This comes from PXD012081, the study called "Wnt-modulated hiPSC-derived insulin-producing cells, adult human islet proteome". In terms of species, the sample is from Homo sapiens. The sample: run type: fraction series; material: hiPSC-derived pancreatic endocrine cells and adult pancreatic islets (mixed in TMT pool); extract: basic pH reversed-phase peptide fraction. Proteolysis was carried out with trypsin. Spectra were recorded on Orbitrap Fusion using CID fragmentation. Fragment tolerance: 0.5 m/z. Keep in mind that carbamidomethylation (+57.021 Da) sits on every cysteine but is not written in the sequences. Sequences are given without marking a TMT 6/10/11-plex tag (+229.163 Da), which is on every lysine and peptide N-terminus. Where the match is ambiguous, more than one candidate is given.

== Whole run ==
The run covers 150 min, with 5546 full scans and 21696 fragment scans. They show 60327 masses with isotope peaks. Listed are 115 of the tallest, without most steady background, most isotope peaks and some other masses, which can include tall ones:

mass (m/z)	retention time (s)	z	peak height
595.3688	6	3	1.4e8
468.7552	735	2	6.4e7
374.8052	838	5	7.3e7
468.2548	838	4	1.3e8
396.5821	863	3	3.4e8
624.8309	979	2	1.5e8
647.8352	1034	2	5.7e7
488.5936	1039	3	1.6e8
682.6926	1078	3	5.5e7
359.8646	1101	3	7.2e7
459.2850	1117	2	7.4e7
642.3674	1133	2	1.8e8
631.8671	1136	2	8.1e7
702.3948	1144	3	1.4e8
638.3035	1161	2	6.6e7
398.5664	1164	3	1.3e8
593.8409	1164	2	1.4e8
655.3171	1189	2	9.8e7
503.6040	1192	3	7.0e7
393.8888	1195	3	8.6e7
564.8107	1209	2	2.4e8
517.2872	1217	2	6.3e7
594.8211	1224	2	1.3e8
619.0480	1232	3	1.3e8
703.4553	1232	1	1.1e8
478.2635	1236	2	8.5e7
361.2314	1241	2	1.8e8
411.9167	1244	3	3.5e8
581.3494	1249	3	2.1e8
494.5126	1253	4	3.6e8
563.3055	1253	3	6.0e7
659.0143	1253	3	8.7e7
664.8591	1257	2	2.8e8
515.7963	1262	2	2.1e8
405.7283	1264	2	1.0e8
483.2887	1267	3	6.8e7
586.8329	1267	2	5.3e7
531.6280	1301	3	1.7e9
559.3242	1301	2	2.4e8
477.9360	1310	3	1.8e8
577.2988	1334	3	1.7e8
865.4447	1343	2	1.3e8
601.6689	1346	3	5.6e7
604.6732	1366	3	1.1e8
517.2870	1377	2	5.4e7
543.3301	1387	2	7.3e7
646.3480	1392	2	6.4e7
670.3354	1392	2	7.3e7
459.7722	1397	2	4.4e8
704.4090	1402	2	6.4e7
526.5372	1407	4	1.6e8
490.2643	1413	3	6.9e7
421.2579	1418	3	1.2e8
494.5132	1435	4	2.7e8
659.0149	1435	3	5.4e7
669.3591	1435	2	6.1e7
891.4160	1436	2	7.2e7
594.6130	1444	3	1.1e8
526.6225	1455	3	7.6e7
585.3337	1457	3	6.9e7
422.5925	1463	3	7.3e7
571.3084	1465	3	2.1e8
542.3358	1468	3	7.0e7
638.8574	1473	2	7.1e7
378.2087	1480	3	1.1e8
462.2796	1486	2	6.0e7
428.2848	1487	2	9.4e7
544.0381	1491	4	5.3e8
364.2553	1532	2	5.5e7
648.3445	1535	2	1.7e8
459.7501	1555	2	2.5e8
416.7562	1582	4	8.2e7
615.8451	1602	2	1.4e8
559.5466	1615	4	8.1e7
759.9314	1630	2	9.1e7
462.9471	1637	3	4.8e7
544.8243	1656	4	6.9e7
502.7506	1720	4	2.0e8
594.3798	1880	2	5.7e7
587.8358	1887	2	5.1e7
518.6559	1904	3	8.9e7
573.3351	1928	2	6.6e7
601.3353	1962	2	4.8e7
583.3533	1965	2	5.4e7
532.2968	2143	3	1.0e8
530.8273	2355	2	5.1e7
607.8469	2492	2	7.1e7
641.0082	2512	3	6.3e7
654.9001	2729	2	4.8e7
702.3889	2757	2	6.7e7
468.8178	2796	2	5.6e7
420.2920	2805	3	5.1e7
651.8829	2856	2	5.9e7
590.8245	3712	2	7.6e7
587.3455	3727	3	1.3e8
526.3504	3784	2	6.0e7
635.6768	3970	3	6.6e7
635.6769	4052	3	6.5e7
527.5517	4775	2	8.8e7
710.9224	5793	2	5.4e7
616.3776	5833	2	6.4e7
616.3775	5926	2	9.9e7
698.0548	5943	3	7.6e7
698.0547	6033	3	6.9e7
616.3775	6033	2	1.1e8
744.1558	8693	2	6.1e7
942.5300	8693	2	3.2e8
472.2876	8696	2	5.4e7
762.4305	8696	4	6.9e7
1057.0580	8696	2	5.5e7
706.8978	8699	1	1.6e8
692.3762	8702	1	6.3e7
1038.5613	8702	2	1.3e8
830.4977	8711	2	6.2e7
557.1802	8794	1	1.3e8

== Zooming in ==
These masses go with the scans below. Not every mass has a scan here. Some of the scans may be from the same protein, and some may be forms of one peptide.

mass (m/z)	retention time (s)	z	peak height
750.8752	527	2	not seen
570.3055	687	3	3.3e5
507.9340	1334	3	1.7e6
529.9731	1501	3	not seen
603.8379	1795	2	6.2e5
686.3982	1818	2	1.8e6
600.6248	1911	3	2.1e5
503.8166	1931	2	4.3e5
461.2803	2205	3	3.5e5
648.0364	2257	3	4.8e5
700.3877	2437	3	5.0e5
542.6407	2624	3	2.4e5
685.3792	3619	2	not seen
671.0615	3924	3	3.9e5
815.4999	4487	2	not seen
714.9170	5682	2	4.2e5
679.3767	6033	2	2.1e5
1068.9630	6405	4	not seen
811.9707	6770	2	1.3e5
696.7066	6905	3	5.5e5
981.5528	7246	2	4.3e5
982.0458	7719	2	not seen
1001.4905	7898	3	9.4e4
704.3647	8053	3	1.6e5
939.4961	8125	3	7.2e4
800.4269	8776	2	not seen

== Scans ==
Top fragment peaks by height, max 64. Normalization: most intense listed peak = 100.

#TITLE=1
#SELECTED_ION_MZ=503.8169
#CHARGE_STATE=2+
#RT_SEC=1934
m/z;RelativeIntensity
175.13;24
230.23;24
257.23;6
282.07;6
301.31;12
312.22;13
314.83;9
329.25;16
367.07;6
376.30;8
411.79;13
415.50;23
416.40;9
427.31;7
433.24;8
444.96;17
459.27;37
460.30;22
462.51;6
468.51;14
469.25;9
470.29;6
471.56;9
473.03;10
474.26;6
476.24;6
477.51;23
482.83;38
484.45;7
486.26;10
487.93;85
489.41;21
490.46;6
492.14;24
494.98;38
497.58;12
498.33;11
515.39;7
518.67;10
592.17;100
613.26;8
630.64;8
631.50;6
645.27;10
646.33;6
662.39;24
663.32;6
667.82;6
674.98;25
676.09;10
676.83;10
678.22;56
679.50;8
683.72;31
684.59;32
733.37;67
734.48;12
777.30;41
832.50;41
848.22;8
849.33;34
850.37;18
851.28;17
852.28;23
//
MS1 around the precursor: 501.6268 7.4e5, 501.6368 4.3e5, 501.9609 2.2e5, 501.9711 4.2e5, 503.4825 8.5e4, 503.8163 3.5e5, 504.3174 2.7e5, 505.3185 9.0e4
Match: VYVAAVR
Estimated probability: 99%
Other possibilities: none
Peak assignments: y1 = 175.13, y2-NH3 = 257.23, b1 = 329.25, b2 = 492.14, p-H2O++ = 494.98, y5 = 515.39, b4 = 662.39, b4 isotope = 663.32, y6 = 678.22, b5 = 733.37, b5 isotope = 734.48, b6 = 832.50

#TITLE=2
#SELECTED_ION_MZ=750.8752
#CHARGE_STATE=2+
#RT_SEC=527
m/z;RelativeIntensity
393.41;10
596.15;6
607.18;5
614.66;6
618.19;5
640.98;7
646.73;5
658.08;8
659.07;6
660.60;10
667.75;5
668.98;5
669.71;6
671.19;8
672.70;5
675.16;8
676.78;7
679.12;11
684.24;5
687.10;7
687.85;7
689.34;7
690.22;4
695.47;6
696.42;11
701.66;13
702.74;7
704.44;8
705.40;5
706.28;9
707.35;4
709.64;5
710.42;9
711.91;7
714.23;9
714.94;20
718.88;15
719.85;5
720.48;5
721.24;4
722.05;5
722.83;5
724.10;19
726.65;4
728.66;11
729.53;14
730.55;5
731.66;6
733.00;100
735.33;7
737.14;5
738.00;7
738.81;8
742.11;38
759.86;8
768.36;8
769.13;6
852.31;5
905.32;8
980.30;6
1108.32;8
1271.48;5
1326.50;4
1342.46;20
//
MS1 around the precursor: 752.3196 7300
Match: YQQQQYGSGGR
Estimated probability: 99%
Other possibilities: none
Peak assignments: y6 = 596.15, y7-H2O = 706.28, y7-H2O isotope = 707.35, y7 = 724.10, p-H2O++ = 742.11, y8 = 852.31, b5 = 905.32, y9 = 980.30, b10 = 1326.50

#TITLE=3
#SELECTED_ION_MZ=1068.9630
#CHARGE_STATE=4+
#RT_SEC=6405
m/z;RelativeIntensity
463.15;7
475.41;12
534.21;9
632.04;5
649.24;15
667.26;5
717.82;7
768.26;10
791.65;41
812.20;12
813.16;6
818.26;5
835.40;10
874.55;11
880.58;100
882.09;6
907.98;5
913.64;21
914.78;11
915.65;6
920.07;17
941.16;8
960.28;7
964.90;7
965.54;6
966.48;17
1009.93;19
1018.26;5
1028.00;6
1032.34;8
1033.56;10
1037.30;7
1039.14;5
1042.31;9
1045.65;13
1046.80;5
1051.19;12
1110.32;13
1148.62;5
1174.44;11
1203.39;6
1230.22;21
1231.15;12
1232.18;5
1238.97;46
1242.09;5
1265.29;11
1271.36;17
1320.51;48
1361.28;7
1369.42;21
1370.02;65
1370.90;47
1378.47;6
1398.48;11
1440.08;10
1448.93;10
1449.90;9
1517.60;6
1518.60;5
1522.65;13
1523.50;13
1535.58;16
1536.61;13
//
Match: CTTKPSEATFSCTCEEQYVGTFCEEYDACQR
Estimated probability: 99%
Other possibilities: none
Peak assignments: b4++ = 475.41, y4 = 534.21, y5 = 649.24, b8++ = 667.26, b9++ = 717.82, y12++ = 768.26, b10++ = 791.65, y6 = 812.20, y6 isotope = 813.16, b11++ = 835.40, y7 = 941.16, b13++ = 965.54, y16++ = 1028.00, b14++ = 1045.65, b15++ = 1110.32, b16++ = 1174.44, y9 or b17-NH3++ = 1230.22, b17++ = 1238.97, b18++ = 1320.51, b19++ = 1370.02, b20++ = 1398.48, b21-NH3++ or b21-H2O++ = 1440.08, b21++ = 1448.93, y12-H2O = 1517.60, y12-H2O isotope = 1518.60, b22++ = 1522.65, y12 = 1535.58, y12 isotope = 1536.61

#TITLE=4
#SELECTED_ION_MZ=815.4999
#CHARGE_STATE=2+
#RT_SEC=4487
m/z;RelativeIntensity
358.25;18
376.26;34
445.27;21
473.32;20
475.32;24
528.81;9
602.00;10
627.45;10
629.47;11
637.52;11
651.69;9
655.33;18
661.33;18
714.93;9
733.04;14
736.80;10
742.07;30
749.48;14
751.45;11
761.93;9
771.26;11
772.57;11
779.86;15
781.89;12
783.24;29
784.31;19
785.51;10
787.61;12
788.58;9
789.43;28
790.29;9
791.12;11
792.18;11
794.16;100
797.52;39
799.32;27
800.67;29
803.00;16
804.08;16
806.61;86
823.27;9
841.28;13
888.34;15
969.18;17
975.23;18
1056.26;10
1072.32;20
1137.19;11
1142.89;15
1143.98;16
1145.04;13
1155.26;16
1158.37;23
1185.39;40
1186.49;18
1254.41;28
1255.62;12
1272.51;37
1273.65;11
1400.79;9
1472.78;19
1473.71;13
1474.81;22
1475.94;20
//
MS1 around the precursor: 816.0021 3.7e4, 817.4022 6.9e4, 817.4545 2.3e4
Match: QSPLSVQSVVK
Estimated probability: 99%
Other possibilities: none
Peak assignments: b1 or y1-H2O = 358.25, y1 = 376.26, b2 = 445.27, y2 = 475.32, b4 = 655.33, y4 = 661.33, b5 = 742.07, y5 = 789.43, y5 isotope = 790.29, p-H2O++ = 806.61, b6-H2O = 823.27, b6 = 841.28, y6 = 888.34, y9 = 1185.39, y9 isotope = 1186.49, y10 = 1272.51, y10 isotope = 1273.65

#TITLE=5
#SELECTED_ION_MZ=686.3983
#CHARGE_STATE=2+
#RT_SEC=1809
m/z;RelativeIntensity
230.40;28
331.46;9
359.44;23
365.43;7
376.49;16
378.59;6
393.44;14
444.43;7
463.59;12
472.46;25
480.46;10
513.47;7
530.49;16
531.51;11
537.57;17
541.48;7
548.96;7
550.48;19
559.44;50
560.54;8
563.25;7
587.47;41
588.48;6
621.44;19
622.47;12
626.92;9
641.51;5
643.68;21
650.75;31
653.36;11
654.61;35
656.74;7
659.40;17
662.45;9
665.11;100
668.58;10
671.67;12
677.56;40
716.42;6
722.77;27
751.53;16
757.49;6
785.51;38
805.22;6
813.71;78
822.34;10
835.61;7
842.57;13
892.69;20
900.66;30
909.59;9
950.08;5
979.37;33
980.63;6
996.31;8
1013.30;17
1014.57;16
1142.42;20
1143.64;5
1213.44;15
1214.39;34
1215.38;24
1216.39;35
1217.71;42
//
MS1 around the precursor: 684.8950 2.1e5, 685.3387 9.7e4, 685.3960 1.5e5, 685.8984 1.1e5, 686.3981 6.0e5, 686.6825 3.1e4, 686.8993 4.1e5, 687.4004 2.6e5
Match: YSGLTASSK
Estimated probability: 99%
Other possibilities: none
Peak assignments: y1-NH3 = 359.44, a1 = 365.43, y1 = 376.49, b1 = 393.44, y2 = 463.59, b2 = 480.46, b3 = 537.57, y3 = 550.48, y4 = 621.44, b4 = 650.75, p-H2O++ = 677.56, y5 = 722.77, b5 = 751.53, y6 = 835.61, y7 = 892.69, b7 = 909.59, y8 = 979.37

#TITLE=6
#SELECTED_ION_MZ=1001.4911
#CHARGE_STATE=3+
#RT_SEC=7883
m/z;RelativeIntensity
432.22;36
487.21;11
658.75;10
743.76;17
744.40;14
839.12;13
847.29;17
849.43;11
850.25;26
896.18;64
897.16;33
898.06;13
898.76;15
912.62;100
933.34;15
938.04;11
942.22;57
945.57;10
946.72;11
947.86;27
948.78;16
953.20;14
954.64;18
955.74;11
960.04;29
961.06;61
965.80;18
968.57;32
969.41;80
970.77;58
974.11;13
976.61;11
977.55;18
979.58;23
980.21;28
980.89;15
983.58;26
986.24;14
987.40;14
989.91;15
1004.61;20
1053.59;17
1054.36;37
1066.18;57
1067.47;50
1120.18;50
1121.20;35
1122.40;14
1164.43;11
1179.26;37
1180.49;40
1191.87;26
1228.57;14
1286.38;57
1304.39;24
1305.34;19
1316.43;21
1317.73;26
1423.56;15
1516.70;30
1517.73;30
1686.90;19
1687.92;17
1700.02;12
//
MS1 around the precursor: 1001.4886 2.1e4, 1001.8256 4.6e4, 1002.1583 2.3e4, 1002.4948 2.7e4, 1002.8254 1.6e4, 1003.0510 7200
Match: QEVTCLCPSPDGLHLAVGYEDGSIR
Estimated probability: 99%
Other possibilities: none
Peak assignments: y4 = 432.22, y12++ = 658.75, y14++ = 743.76, y7 = 839.12, b5 = 847.29, y16++ = 850.25, y8 = 896.18, y8 isotope = 897.16, b14++ = 912.62, y18++ or b6-H2O = 942.22, b15++ = 969.41, b16++ = 1004.61, b17++ = 1054.36, y10 = 1066.18, b7 = 1120.18, b7 isotope = 1121.20, b19++ = 1164.43, y11 = 1179.26, b20++ = 1228.57, b21++ or b9-H2O = 1286.38, b9 = 1304.39, b9 isotope = 1305.34, y12 = 1316.43

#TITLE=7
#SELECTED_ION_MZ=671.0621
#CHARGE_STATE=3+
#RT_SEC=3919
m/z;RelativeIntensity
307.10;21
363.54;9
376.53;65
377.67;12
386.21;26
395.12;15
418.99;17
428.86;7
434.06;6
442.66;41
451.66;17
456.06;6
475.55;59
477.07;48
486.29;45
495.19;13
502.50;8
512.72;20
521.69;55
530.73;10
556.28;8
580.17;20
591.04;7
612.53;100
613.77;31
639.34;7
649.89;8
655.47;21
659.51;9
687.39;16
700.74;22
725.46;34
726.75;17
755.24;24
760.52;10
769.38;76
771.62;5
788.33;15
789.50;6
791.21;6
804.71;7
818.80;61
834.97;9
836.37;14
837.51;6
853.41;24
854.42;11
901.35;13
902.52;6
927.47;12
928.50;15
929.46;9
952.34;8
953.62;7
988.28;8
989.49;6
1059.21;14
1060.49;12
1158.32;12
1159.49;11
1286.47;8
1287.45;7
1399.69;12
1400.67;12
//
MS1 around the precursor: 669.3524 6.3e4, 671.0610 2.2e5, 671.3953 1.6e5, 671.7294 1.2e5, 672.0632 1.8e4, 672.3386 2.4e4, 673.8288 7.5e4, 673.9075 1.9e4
Match: NSAGQTLSAVQLHVK
Estimated probability: 99%
Other possibilities: none
Peak assignments: y3++ = 307.10, y4++ = 363.54, y1 = 376.53, y1 isotope = 377.67, y10+++ or b7-H2O++ = 442.66, b7++ = 451.66, y2 = 475.55, y6++ = 477.07, b8++ = 495.19, b3 = 502.50, y7++ = 512.72, b9++ = 530.73, y8++ = 556.28, b10++ = 580.17, y3 or y9++ = 612.53, a5 = 659.51, b5 = 687.39, b12++ = 700.74, y4 = 725.46, b13++ = 769.38, b6-NH3 = 771.62, b6 = 788.33, b6 isotope = 789.50, y13++ = 791.21, b14++ = 818.80, y14++ = 834.97, y5 = 853.41, y5 isotope = 854.42, b12 = 1399.69, b12 isotope = 1400.67

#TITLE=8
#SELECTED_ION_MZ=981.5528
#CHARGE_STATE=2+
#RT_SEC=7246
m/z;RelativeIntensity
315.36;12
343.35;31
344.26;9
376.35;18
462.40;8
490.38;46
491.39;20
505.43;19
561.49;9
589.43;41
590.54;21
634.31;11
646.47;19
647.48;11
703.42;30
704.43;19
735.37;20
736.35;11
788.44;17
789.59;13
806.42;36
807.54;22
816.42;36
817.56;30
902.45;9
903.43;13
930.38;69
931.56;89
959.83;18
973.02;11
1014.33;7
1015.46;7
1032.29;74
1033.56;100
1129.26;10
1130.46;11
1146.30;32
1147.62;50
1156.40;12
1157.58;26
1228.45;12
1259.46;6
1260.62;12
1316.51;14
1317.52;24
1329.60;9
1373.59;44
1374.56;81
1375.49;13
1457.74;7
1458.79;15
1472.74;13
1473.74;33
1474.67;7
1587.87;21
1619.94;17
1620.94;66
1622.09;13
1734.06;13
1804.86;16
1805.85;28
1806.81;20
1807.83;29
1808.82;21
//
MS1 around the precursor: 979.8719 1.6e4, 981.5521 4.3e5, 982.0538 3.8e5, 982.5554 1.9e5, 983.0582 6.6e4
Match: IFVGGLNPEATEEK
Estimated probability: 99%
Other possibilities: none
Peak assignments: a1 = 315.36, b1 = 343.35, y1 = 376.35, a2 = 462.40, b2 = 490.38, b2 isotope = 491.39, y2 = 505.43, a3 = 561.49, b3 = 589.43, b3 isotope = 590.54, y3 = 634.31, b4 = 646.47, b5 = 703.42, y4 = 735.37, y4 isotope = 736.35, a6 or y5-H2O = 788.44, y5 = 806.42, y5 isotope = 807.54, b6 = 816.42, b7 = 930.38, y7-H2O = 1014.33, y7 = 1032.29, y8 = 1146.30, b9 = 1156.40, y9 = 1259.46, y10 = 1316.51, y11 = 1373.59, b12 = 1457.74, y12 = 1472.74, y13 = 1619.94

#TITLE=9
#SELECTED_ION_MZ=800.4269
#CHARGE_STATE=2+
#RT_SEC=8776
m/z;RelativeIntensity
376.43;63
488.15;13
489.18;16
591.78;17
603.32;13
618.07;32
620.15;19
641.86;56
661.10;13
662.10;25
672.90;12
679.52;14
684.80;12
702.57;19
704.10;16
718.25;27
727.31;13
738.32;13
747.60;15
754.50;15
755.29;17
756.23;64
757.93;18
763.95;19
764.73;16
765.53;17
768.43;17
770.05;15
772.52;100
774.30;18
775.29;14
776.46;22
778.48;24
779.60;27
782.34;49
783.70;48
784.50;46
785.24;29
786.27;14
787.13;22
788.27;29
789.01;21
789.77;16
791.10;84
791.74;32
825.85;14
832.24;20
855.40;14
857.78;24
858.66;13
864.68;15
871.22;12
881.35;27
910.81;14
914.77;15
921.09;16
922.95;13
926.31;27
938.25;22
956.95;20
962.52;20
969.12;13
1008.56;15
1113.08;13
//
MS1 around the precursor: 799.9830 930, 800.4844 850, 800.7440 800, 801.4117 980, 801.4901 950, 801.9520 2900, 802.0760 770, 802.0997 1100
Match: not identified

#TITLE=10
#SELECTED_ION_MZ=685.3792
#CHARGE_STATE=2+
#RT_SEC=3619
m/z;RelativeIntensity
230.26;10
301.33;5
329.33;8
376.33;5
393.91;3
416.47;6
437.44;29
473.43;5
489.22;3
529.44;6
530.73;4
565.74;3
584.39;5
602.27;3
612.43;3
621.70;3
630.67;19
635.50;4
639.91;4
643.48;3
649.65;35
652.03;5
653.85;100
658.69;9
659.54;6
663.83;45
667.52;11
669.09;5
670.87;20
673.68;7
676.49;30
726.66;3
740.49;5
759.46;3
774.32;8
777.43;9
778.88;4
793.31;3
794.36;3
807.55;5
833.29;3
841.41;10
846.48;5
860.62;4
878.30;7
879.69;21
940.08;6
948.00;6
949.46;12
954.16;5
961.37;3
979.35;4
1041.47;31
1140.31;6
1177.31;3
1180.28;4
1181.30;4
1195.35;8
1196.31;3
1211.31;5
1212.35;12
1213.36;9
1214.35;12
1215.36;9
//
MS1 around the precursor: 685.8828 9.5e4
Match: VSLTFTTSER
Estimated probability: 99%
Other possibilities: none
Peak assignments: a1 = 301.33, b1 = 329.33, b3 = 529.44, a4 = 602.27, b4-H2O = 612.43, b4 = 630.67, p-H2O++ = 676.49, y6 = 740.49, b5-H2O = 759.46, b5 = 777.43, y7 = 841.41, b6-H2O = 860.62, y9 = 1041.47

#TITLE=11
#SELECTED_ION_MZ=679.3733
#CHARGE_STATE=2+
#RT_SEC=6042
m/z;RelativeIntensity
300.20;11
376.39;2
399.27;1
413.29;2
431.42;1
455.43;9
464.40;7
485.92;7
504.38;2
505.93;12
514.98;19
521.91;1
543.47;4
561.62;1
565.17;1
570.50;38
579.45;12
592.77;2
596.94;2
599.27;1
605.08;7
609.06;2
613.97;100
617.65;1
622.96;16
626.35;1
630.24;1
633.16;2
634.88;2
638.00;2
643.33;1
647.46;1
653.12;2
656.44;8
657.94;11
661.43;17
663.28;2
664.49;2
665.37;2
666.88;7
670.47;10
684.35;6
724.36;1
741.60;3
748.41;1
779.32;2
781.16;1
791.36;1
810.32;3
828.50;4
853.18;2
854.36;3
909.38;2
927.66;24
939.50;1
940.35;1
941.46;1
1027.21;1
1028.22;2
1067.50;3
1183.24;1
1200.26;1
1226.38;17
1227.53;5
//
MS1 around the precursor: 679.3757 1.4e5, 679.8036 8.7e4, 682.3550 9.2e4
Match: none found

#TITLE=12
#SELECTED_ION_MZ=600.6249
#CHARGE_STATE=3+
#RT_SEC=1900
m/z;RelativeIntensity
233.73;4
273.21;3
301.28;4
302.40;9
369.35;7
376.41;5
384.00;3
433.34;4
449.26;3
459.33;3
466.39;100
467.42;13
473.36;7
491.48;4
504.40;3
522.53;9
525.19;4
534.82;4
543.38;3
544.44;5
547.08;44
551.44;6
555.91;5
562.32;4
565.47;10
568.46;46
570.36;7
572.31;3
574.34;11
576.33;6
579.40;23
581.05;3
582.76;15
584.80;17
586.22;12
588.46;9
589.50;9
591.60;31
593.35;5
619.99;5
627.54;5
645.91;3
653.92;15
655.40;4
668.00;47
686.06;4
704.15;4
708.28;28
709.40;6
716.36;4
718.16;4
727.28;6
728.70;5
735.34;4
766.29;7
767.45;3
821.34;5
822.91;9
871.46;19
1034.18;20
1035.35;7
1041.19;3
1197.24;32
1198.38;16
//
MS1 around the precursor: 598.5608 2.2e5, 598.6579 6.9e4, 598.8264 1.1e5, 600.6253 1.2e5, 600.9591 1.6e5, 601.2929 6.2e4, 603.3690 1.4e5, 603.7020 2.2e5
Match: AYEDYYYHPPPR
Estimated probability: 99%
Other possibilities: none
Peak assignments: y4++ = 233.73, a1 = 273.21, b1 = 301.28, y5++ = 302.40, y3 = 369.35, y4-NH3 = 449.26, y4 = 466.39, y4 isotope = 467.42, y8++ = 547.08, y5-NH3 = 586.22, b3 = 593.35, b8++ = 668.00, b4 = 708.28, b4 isotope = 709.40, b9++ = 716.36, y6 = 766.29, y6 isotope = 767.45, b5 = 871.46, b6 = 1034.18, b6 isotope = 1035.35, b7 = 1197.24, b7 isotope = 1198.38

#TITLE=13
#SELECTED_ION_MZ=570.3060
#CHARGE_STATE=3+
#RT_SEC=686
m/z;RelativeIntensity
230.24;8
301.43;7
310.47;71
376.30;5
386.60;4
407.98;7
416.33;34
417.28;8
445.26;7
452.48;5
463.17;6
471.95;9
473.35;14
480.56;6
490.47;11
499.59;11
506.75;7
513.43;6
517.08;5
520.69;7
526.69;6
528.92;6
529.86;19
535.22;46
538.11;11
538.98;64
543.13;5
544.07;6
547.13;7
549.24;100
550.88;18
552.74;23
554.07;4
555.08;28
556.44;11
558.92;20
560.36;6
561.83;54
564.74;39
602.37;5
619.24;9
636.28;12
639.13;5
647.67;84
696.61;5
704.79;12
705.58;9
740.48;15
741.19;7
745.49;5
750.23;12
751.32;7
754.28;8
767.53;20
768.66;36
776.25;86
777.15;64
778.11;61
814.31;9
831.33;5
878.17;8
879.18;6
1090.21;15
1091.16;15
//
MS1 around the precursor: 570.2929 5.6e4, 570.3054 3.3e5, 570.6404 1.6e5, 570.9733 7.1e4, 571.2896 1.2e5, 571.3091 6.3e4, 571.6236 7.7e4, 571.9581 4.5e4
Match: ADGYNQPDSKR
Estimated probability: 99%
Other possibilities: none
Peak assignments: y3++ = 310.47, y5++ or b2 = 416.33, a3 = 445.26, b3 = 473.35, y6++ = 480.56, y3-NH3 = 602.37, y3 or y8++ = 619.24, b4 = 636.28, y9++ = 647.67, y10++ = 704.79, b5 = 750.23, b5 isotope = 751.32, y5 = 831.33, b6 = 878.17

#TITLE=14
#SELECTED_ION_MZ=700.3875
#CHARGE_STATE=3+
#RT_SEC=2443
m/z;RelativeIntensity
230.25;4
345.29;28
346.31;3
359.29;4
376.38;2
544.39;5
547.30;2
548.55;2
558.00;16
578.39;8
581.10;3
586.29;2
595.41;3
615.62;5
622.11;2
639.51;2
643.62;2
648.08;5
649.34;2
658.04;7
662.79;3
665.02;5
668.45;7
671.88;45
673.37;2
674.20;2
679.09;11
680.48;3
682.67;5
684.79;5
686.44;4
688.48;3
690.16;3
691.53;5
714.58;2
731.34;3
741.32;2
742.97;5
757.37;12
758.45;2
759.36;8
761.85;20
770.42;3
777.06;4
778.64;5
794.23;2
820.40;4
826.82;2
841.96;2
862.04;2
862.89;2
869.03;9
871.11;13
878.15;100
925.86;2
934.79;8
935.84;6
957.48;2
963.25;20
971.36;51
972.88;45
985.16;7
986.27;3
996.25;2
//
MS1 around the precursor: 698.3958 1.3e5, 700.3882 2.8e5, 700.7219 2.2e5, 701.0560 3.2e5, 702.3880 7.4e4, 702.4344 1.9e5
Match: EGQAGSPEKPLSDLGR
Estimated probability: 99%
Other possibilities: none
Peak assignments: y3 = 345.29, b1 = 359.29, b3 = 544.39, y5 = 547.30, y8++ = 558.00, b9++ = 671.88, y11++ = 714.58, y12++ = 742.97, y7 = 757.37, y7 isotope = 758.45, b6 = 759.36, b11++ = 777.06, y13++ = 778.64, b12++ = 820.40, b13-H2O++ = 869.03, y15++ = 871.11, b13++ = 878.15, b14++ = 934.79, b15++ = 963.25

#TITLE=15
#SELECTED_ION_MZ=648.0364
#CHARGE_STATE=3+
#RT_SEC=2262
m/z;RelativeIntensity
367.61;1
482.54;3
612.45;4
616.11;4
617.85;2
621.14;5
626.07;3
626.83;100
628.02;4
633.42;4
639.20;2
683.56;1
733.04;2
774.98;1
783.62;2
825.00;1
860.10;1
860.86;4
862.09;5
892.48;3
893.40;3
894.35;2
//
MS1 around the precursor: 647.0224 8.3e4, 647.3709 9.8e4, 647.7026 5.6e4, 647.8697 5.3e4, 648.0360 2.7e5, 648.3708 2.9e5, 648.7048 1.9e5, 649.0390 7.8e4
Match: M[+15.9949]TVCLETEKK
Estimated probability: 90%
Other possibilities: none
Peak assignments: y4++ = 482.54, y8++ = 733.04, y9++ = 783.62

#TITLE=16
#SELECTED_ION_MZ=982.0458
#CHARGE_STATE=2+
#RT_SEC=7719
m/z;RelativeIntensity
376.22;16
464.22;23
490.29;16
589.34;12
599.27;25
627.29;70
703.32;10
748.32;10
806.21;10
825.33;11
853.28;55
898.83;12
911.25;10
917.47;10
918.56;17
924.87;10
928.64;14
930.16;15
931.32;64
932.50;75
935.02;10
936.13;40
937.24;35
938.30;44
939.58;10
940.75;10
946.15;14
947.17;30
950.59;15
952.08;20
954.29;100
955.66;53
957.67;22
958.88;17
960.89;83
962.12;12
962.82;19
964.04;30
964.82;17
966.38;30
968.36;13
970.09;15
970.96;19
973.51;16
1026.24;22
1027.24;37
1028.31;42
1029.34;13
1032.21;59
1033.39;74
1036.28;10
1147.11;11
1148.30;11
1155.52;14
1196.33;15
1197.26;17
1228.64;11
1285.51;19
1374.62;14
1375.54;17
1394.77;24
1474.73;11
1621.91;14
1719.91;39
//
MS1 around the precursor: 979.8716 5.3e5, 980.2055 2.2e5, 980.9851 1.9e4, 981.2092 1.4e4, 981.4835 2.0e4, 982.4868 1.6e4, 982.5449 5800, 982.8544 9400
Compared with scan 8, the neutral mass is about 0.99 Da heavier. The peaks in common include scan 8's b2, b3, b5, y1, y5 and y7.
Match: IFVGGLN[+0.9840]PEATEEK
Estimated probability: 80%
Other possibilities: none
Peak assignments: y1 = 376.22, b2 = 490.29, b3 = 589.34, b5 = 703.32, y5 = 806.21, b7 = 931.32, y6 = 935.02, b8 = 1028.31, b8 isotope = 1029.34, y7 = 1032.21, y8 = 1147.11, b10 = 1228.64, y11 = 1374.62

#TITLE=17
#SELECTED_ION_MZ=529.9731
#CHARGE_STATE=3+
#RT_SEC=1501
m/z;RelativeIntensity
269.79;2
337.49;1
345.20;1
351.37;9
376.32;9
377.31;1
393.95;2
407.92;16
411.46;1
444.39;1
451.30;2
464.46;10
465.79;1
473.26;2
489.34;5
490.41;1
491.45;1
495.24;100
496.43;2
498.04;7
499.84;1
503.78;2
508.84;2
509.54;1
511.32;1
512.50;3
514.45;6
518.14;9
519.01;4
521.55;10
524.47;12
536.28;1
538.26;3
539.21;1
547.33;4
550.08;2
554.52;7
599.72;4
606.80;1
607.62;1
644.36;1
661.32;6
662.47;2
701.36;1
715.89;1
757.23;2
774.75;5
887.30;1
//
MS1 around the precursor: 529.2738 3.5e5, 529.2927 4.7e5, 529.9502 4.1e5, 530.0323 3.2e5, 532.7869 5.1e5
Match: GNHYILNGNK
Estimated probability: 99%
Other possibilities: none
Peak assignments: b4++ = 351.37, y1 = 376.32, y1 isotope = 377.31, b5++ = 407.92, b6++ = 464.46, b7++ = 521.55, b3 = 538.26, b3 isotope = 539.21, y3 = 547.33, b8++ = 550.08, y4 = 661.32, y4 isotope = 662.47

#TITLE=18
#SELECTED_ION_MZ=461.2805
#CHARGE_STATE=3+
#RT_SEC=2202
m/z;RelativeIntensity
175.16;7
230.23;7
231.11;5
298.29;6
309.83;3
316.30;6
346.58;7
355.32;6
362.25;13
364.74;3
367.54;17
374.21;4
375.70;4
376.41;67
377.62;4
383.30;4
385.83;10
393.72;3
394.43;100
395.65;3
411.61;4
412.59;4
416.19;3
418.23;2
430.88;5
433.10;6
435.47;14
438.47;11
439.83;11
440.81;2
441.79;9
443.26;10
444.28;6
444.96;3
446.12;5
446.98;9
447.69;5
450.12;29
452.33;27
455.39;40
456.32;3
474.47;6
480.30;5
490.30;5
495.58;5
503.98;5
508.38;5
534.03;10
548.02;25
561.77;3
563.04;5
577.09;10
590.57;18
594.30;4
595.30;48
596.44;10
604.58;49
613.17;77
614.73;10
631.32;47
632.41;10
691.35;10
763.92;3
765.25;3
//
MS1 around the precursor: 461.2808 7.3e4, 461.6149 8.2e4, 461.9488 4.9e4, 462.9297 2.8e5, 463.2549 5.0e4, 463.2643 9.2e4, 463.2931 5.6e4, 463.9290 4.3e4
Match: HLDRPVFLR
Estimated probability: 99%
Other possibilities: none
Peak assignments: y1 = 175.16, y5++ = 316.30, b4++ = 376.41, y6++ = 394.43, y3 = 435.47, p-H2O+++ = 455.39, b2 = 480.30, y8++ = 508.38, b7++ = 548.02, b3 = 595.30, b3 isotope = 596.44, b8++ = 604.58, y5 = 631.32, y5 isotope = 632.41

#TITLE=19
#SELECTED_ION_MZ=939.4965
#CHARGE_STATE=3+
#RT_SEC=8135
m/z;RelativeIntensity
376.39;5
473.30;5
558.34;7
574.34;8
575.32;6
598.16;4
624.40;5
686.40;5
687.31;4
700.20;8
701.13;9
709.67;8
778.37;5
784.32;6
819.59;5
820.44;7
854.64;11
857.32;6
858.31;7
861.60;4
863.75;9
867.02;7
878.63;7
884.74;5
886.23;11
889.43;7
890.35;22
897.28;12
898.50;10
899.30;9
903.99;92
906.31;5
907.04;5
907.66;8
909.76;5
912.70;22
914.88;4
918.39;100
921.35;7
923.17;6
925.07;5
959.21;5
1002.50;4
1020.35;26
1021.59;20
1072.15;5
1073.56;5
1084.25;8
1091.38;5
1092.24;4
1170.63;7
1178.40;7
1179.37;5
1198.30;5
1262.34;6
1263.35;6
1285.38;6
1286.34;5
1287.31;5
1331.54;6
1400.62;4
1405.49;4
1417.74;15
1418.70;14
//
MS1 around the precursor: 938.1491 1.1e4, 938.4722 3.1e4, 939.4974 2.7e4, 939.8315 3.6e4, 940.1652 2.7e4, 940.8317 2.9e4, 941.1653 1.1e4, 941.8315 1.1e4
Match: EQAPLEM[+15.9949]SMHPAASAPLSVFTK
Estimated probability: 60%
Other possibilities: EQAPLEMSM[+15.9949]HPAASAPLSVFTK 40%
The fragments leave the site open.
Peak assignments (best match): y3 = 624.40, b10++ or y12-H2O++ = 700.20, y12++ = 709.67, b12++ = 784.32, b14-H2O++ or b14-NH3++ = 854.64, b14++ = 863.75, b15-NH3++ or b15-H2O++ = 890.35, b6 = 897.28, y6-NH3 = 906.31, y7-H2O = 1002.50, y7 = 1020.35, y8-H2O = 1073.56, y8 = 1091.38, y8 isotope = 1092.24, b20++ = 1170.63, y9 = 1178.40, y9 isotope = 1179.37, b9 = 1262.34, b9 isotope = 1263.35, y12 = 1417.74, y12 isotope = 1418.70

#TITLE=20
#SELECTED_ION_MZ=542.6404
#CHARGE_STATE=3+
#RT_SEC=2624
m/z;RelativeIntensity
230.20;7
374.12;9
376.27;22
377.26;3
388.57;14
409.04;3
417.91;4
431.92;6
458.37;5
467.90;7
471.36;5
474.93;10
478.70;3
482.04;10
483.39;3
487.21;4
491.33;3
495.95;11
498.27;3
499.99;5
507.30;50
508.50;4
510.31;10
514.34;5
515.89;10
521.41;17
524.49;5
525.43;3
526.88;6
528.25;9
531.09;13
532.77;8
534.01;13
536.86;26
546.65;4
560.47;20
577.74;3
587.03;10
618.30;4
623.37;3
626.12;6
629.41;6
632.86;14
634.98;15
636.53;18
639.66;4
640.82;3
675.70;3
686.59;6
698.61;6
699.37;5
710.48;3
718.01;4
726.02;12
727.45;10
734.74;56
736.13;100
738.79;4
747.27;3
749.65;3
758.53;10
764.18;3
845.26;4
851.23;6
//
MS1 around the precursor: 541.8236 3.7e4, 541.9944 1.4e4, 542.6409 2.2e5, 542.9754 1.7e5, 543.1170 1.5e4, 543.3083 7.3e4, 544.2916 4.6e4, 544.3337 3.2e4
Match: LRFESQEMK
Estimated probability: 99%
Other possibilities: none
Peak assignments: y1 = 376.27, y1 isotope = 377.26, b4++ = 388.57, b5++ = 431.92, a2 = 471.36, b6++ = 495.95, y2 = 507.30, p-H2O+++ = 536.86, b7++ = 560.47, b3-NH3 = 629.41, y3 = 636.53

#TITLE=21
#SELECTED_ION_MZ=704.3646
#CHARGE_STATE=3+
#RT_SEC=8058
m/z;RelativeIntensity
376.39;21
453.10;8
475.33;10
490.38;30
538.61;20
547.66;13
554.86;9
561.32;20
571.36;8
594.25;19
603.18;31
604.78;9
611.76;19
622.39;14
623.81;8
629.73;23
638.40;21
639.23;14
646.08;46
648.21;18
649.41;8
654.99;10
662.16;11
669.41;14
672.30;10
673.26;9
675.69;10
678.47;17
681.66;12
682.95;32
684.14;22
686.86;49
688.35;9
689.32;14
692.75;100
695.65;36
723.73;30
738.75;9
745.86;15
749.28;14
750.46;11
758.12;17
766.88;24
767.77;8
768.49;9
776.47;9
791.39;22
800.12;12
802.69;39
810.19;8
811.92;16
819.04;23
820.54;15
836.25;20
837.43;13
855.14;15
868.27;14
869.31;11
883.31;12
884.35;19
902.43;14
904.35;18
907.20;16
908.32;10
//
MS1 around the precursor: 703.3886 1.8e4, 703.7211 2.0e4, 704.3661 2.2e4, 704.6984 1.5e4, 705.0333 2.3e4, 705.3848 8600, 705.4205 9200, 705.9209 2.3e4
Match: DLLGYLNGEASTSASIDR
Estimated probability: 99%
Other possibilities: none
Peak assignments: y4 = 490.38, y5 = 561.32, b3 = 571.36, b9++ = 603.18, b10++ = 638.40, y6 = 648.21, y7 = 749.28, b5 = 791.39, y8 = 836.25, y8 isotope = 837.43, b15++ = 855.14, b6 = 904.35

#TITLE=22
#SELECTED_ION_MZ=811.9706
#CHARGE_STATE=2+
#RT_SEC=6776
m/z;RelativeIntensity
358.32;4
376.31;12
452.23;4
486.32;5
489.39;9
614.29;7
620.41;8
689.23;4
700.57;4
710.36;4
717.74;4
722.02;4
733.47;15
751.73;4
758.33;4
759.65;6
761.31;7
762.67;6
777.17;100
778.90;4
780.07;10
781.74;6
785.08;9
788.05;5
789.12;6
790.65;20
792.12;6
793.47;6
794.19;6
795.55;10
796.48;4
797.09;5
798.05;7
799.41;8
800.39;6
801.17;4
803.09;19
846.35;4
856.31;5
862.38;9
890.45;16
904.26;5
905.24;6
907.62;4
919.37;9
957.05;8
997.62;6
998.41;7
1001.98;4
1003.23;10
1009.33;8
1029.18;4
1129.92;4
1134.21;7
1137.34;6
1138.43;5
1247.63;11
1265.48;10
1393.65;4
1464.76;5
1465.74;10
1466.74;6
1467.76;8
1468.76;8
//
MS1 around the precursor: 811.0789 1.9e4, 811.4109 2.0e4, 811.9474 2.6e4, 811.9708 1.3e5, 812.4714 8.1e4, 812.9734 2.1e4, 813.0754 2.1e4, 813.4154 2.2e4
Match: QGAQFEIMLK
Estimated probability: 99%
Other possibilities: none
Peak assignments: y1 = 376.31, b3 = 486.32, y2 = 489.39, b4 = 614.29, y3 = 620.41, y4 = 733.47, b5 = 761.31, p-H2O++ = 803.09, y5 = 862.38, b6 = 890.45, b9 = 1247.63, y9 = 1265.48

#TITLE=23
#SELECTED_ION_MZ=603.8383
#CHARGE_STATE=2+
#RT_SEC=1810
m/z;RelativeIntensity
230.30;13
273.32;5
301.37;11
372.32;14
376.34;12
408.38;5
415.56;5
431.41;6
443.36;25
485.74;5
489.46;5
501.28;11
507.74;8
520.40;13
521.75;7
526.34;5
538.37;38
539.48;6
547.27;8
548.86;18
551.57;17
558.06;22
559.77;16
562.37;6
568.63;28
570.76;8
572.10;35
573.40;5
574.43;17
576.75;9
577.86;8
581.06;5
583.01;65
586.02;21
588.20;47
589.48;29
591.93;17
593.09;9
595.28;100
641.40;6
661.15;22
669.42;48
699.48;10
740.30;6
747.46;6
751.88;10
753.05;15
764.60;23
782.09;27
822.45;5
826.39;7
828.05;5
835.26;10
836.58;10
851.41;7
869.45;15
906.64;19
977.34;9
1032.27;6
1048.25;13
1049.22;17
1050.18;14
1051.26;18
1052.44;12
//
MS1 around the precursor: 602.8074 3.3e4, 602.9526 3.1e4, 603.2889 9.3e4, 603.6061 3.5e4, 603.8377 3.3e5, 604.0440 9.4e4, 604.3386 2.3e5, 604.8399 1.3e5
Match: AAAPELSYR
Estimated probability: 99%
Other possibilities: none
Peak assignments: a1 = 273.32, b1 = 301.37, b2 = 372.32, y3-NH3 = 408.38, b3 = 443.36, y4-H2O = 520.40, y4 = 538.37, y4 isotope = 539.48, p-H2O++ = 595.28, a5 = 641.40, b5 = 669.42, y6-NH3 = 747.46, y6 or b6-H2O = 764.60, y7 = 835.26, b7-H2O = 851.41, b7 = 869.45, y8 = 906.64

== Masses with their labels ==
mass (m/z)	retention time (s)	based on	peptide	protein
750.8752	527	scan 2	YQQQQYGSGGR	HNRNPAB (or a close relative)
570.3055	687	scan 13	ADGYNQPDSKR	HNRNPR (or a close relative)
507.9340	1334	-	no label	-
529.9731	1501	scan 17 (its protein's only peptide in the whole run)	GNHYILNGNK	IVD (rests on one peptide)
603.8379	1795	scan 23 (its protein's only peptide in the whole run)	AAAPELSYR	MYORG (rests on one peptide)
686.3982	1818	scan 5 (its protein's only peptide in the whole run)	YSGLTASSK	KIAA1143 (rests on one peptide)
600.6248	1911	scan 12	AYEDYYYHPPPR	HNRNPR
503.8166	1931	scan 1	VYVAAVR	OBSL1 (or a close relative)
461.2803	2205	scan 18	HLDRPVFLR	CDC73
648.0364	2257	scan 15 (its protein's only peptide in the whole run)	M[+15.9949]TVCLETEKK	BLVRA (rests on one peptide)
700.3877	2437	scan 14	EGQAGSPEKPLSDLGR	KAT6A (or a close relative)
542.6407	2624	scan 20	LRFESQEMK	NSD2
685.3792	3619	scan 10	VSLTFTTSER	OBSL1
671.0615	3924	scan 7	NSAGQTLSAVQLHVK	OBSL1
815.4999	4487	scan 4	QSPLSVQSVVK	NSD2
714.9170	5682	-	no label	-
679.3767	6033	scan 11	no label	-
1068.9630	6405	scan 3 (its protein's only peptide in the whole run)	CTTKPSEATFSCTCEEQYVGTFCEEYDACQR	DNER (rests on one peptide)
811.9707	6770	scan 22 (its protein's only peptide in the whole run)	QGAQFEIMLK	SFSWAP (rests on one peptide)
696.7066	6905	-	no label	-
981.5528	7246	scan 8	IFVGGLNPEATEEK	HNRNPAB (or a close relative)
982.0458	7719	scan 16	IFVGGLN[+0.9840]PEATEEK (uncertain)	HNRNPAB (or a close relative), if the peptide is right
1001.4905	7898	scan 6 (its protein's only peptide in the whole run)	QEVTCLCPSPDGLHLAVGYEDGSIR	WDR3 (rests on one peptide)
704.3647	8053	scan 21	DLLGYLNGEASTSASIDR	CDC73
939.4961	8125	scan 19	EQAPLEM[+15.9949]SMHPAASAPLSVFTK (site uncertain)	TAF2
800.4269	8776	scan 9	no label	-

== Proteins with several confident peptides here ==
- Scans 1, 7 and 10: 3 peptides of Obscurin-like protein 1 (OBSL1, O75147). These scans cover residues 323-337, 724-733 and 906-912 of its 1896 residues. 1 of the peptides could also come from a close relative.
- Scans 2 and 8: 2 peptides of Isoform 2 of Heterogeneous nuclear ribonucleoprotein A/B (HNRNPAB, Q99729-2). These scans cover residues 156-169 and 235-245 of its 332 residues. Each could also come from a close relative. Scan 16 may belong here too.
- Scans 4 and 20: 2 peptides of Histone-lysine N-methyltransferase NSD2 (NSD2, O96028). These scans cover residues 7-17 and 98-106 of its 1365 residues.
- Scans 12 and 13: 2 peptides of Heterogeneous nuclear ribonucleoprotein R (HNRNPR, O43390). These scans cover residues 430-441 and 575-585 of its 633 residues. 1 of the peptides could also come from a close relative.
- Scans 18 and 21: 2 peptides of Parafibromin (CDC73, Q6P1J9). These scans cover residues 93-110 and 505-513 of its 531 residues.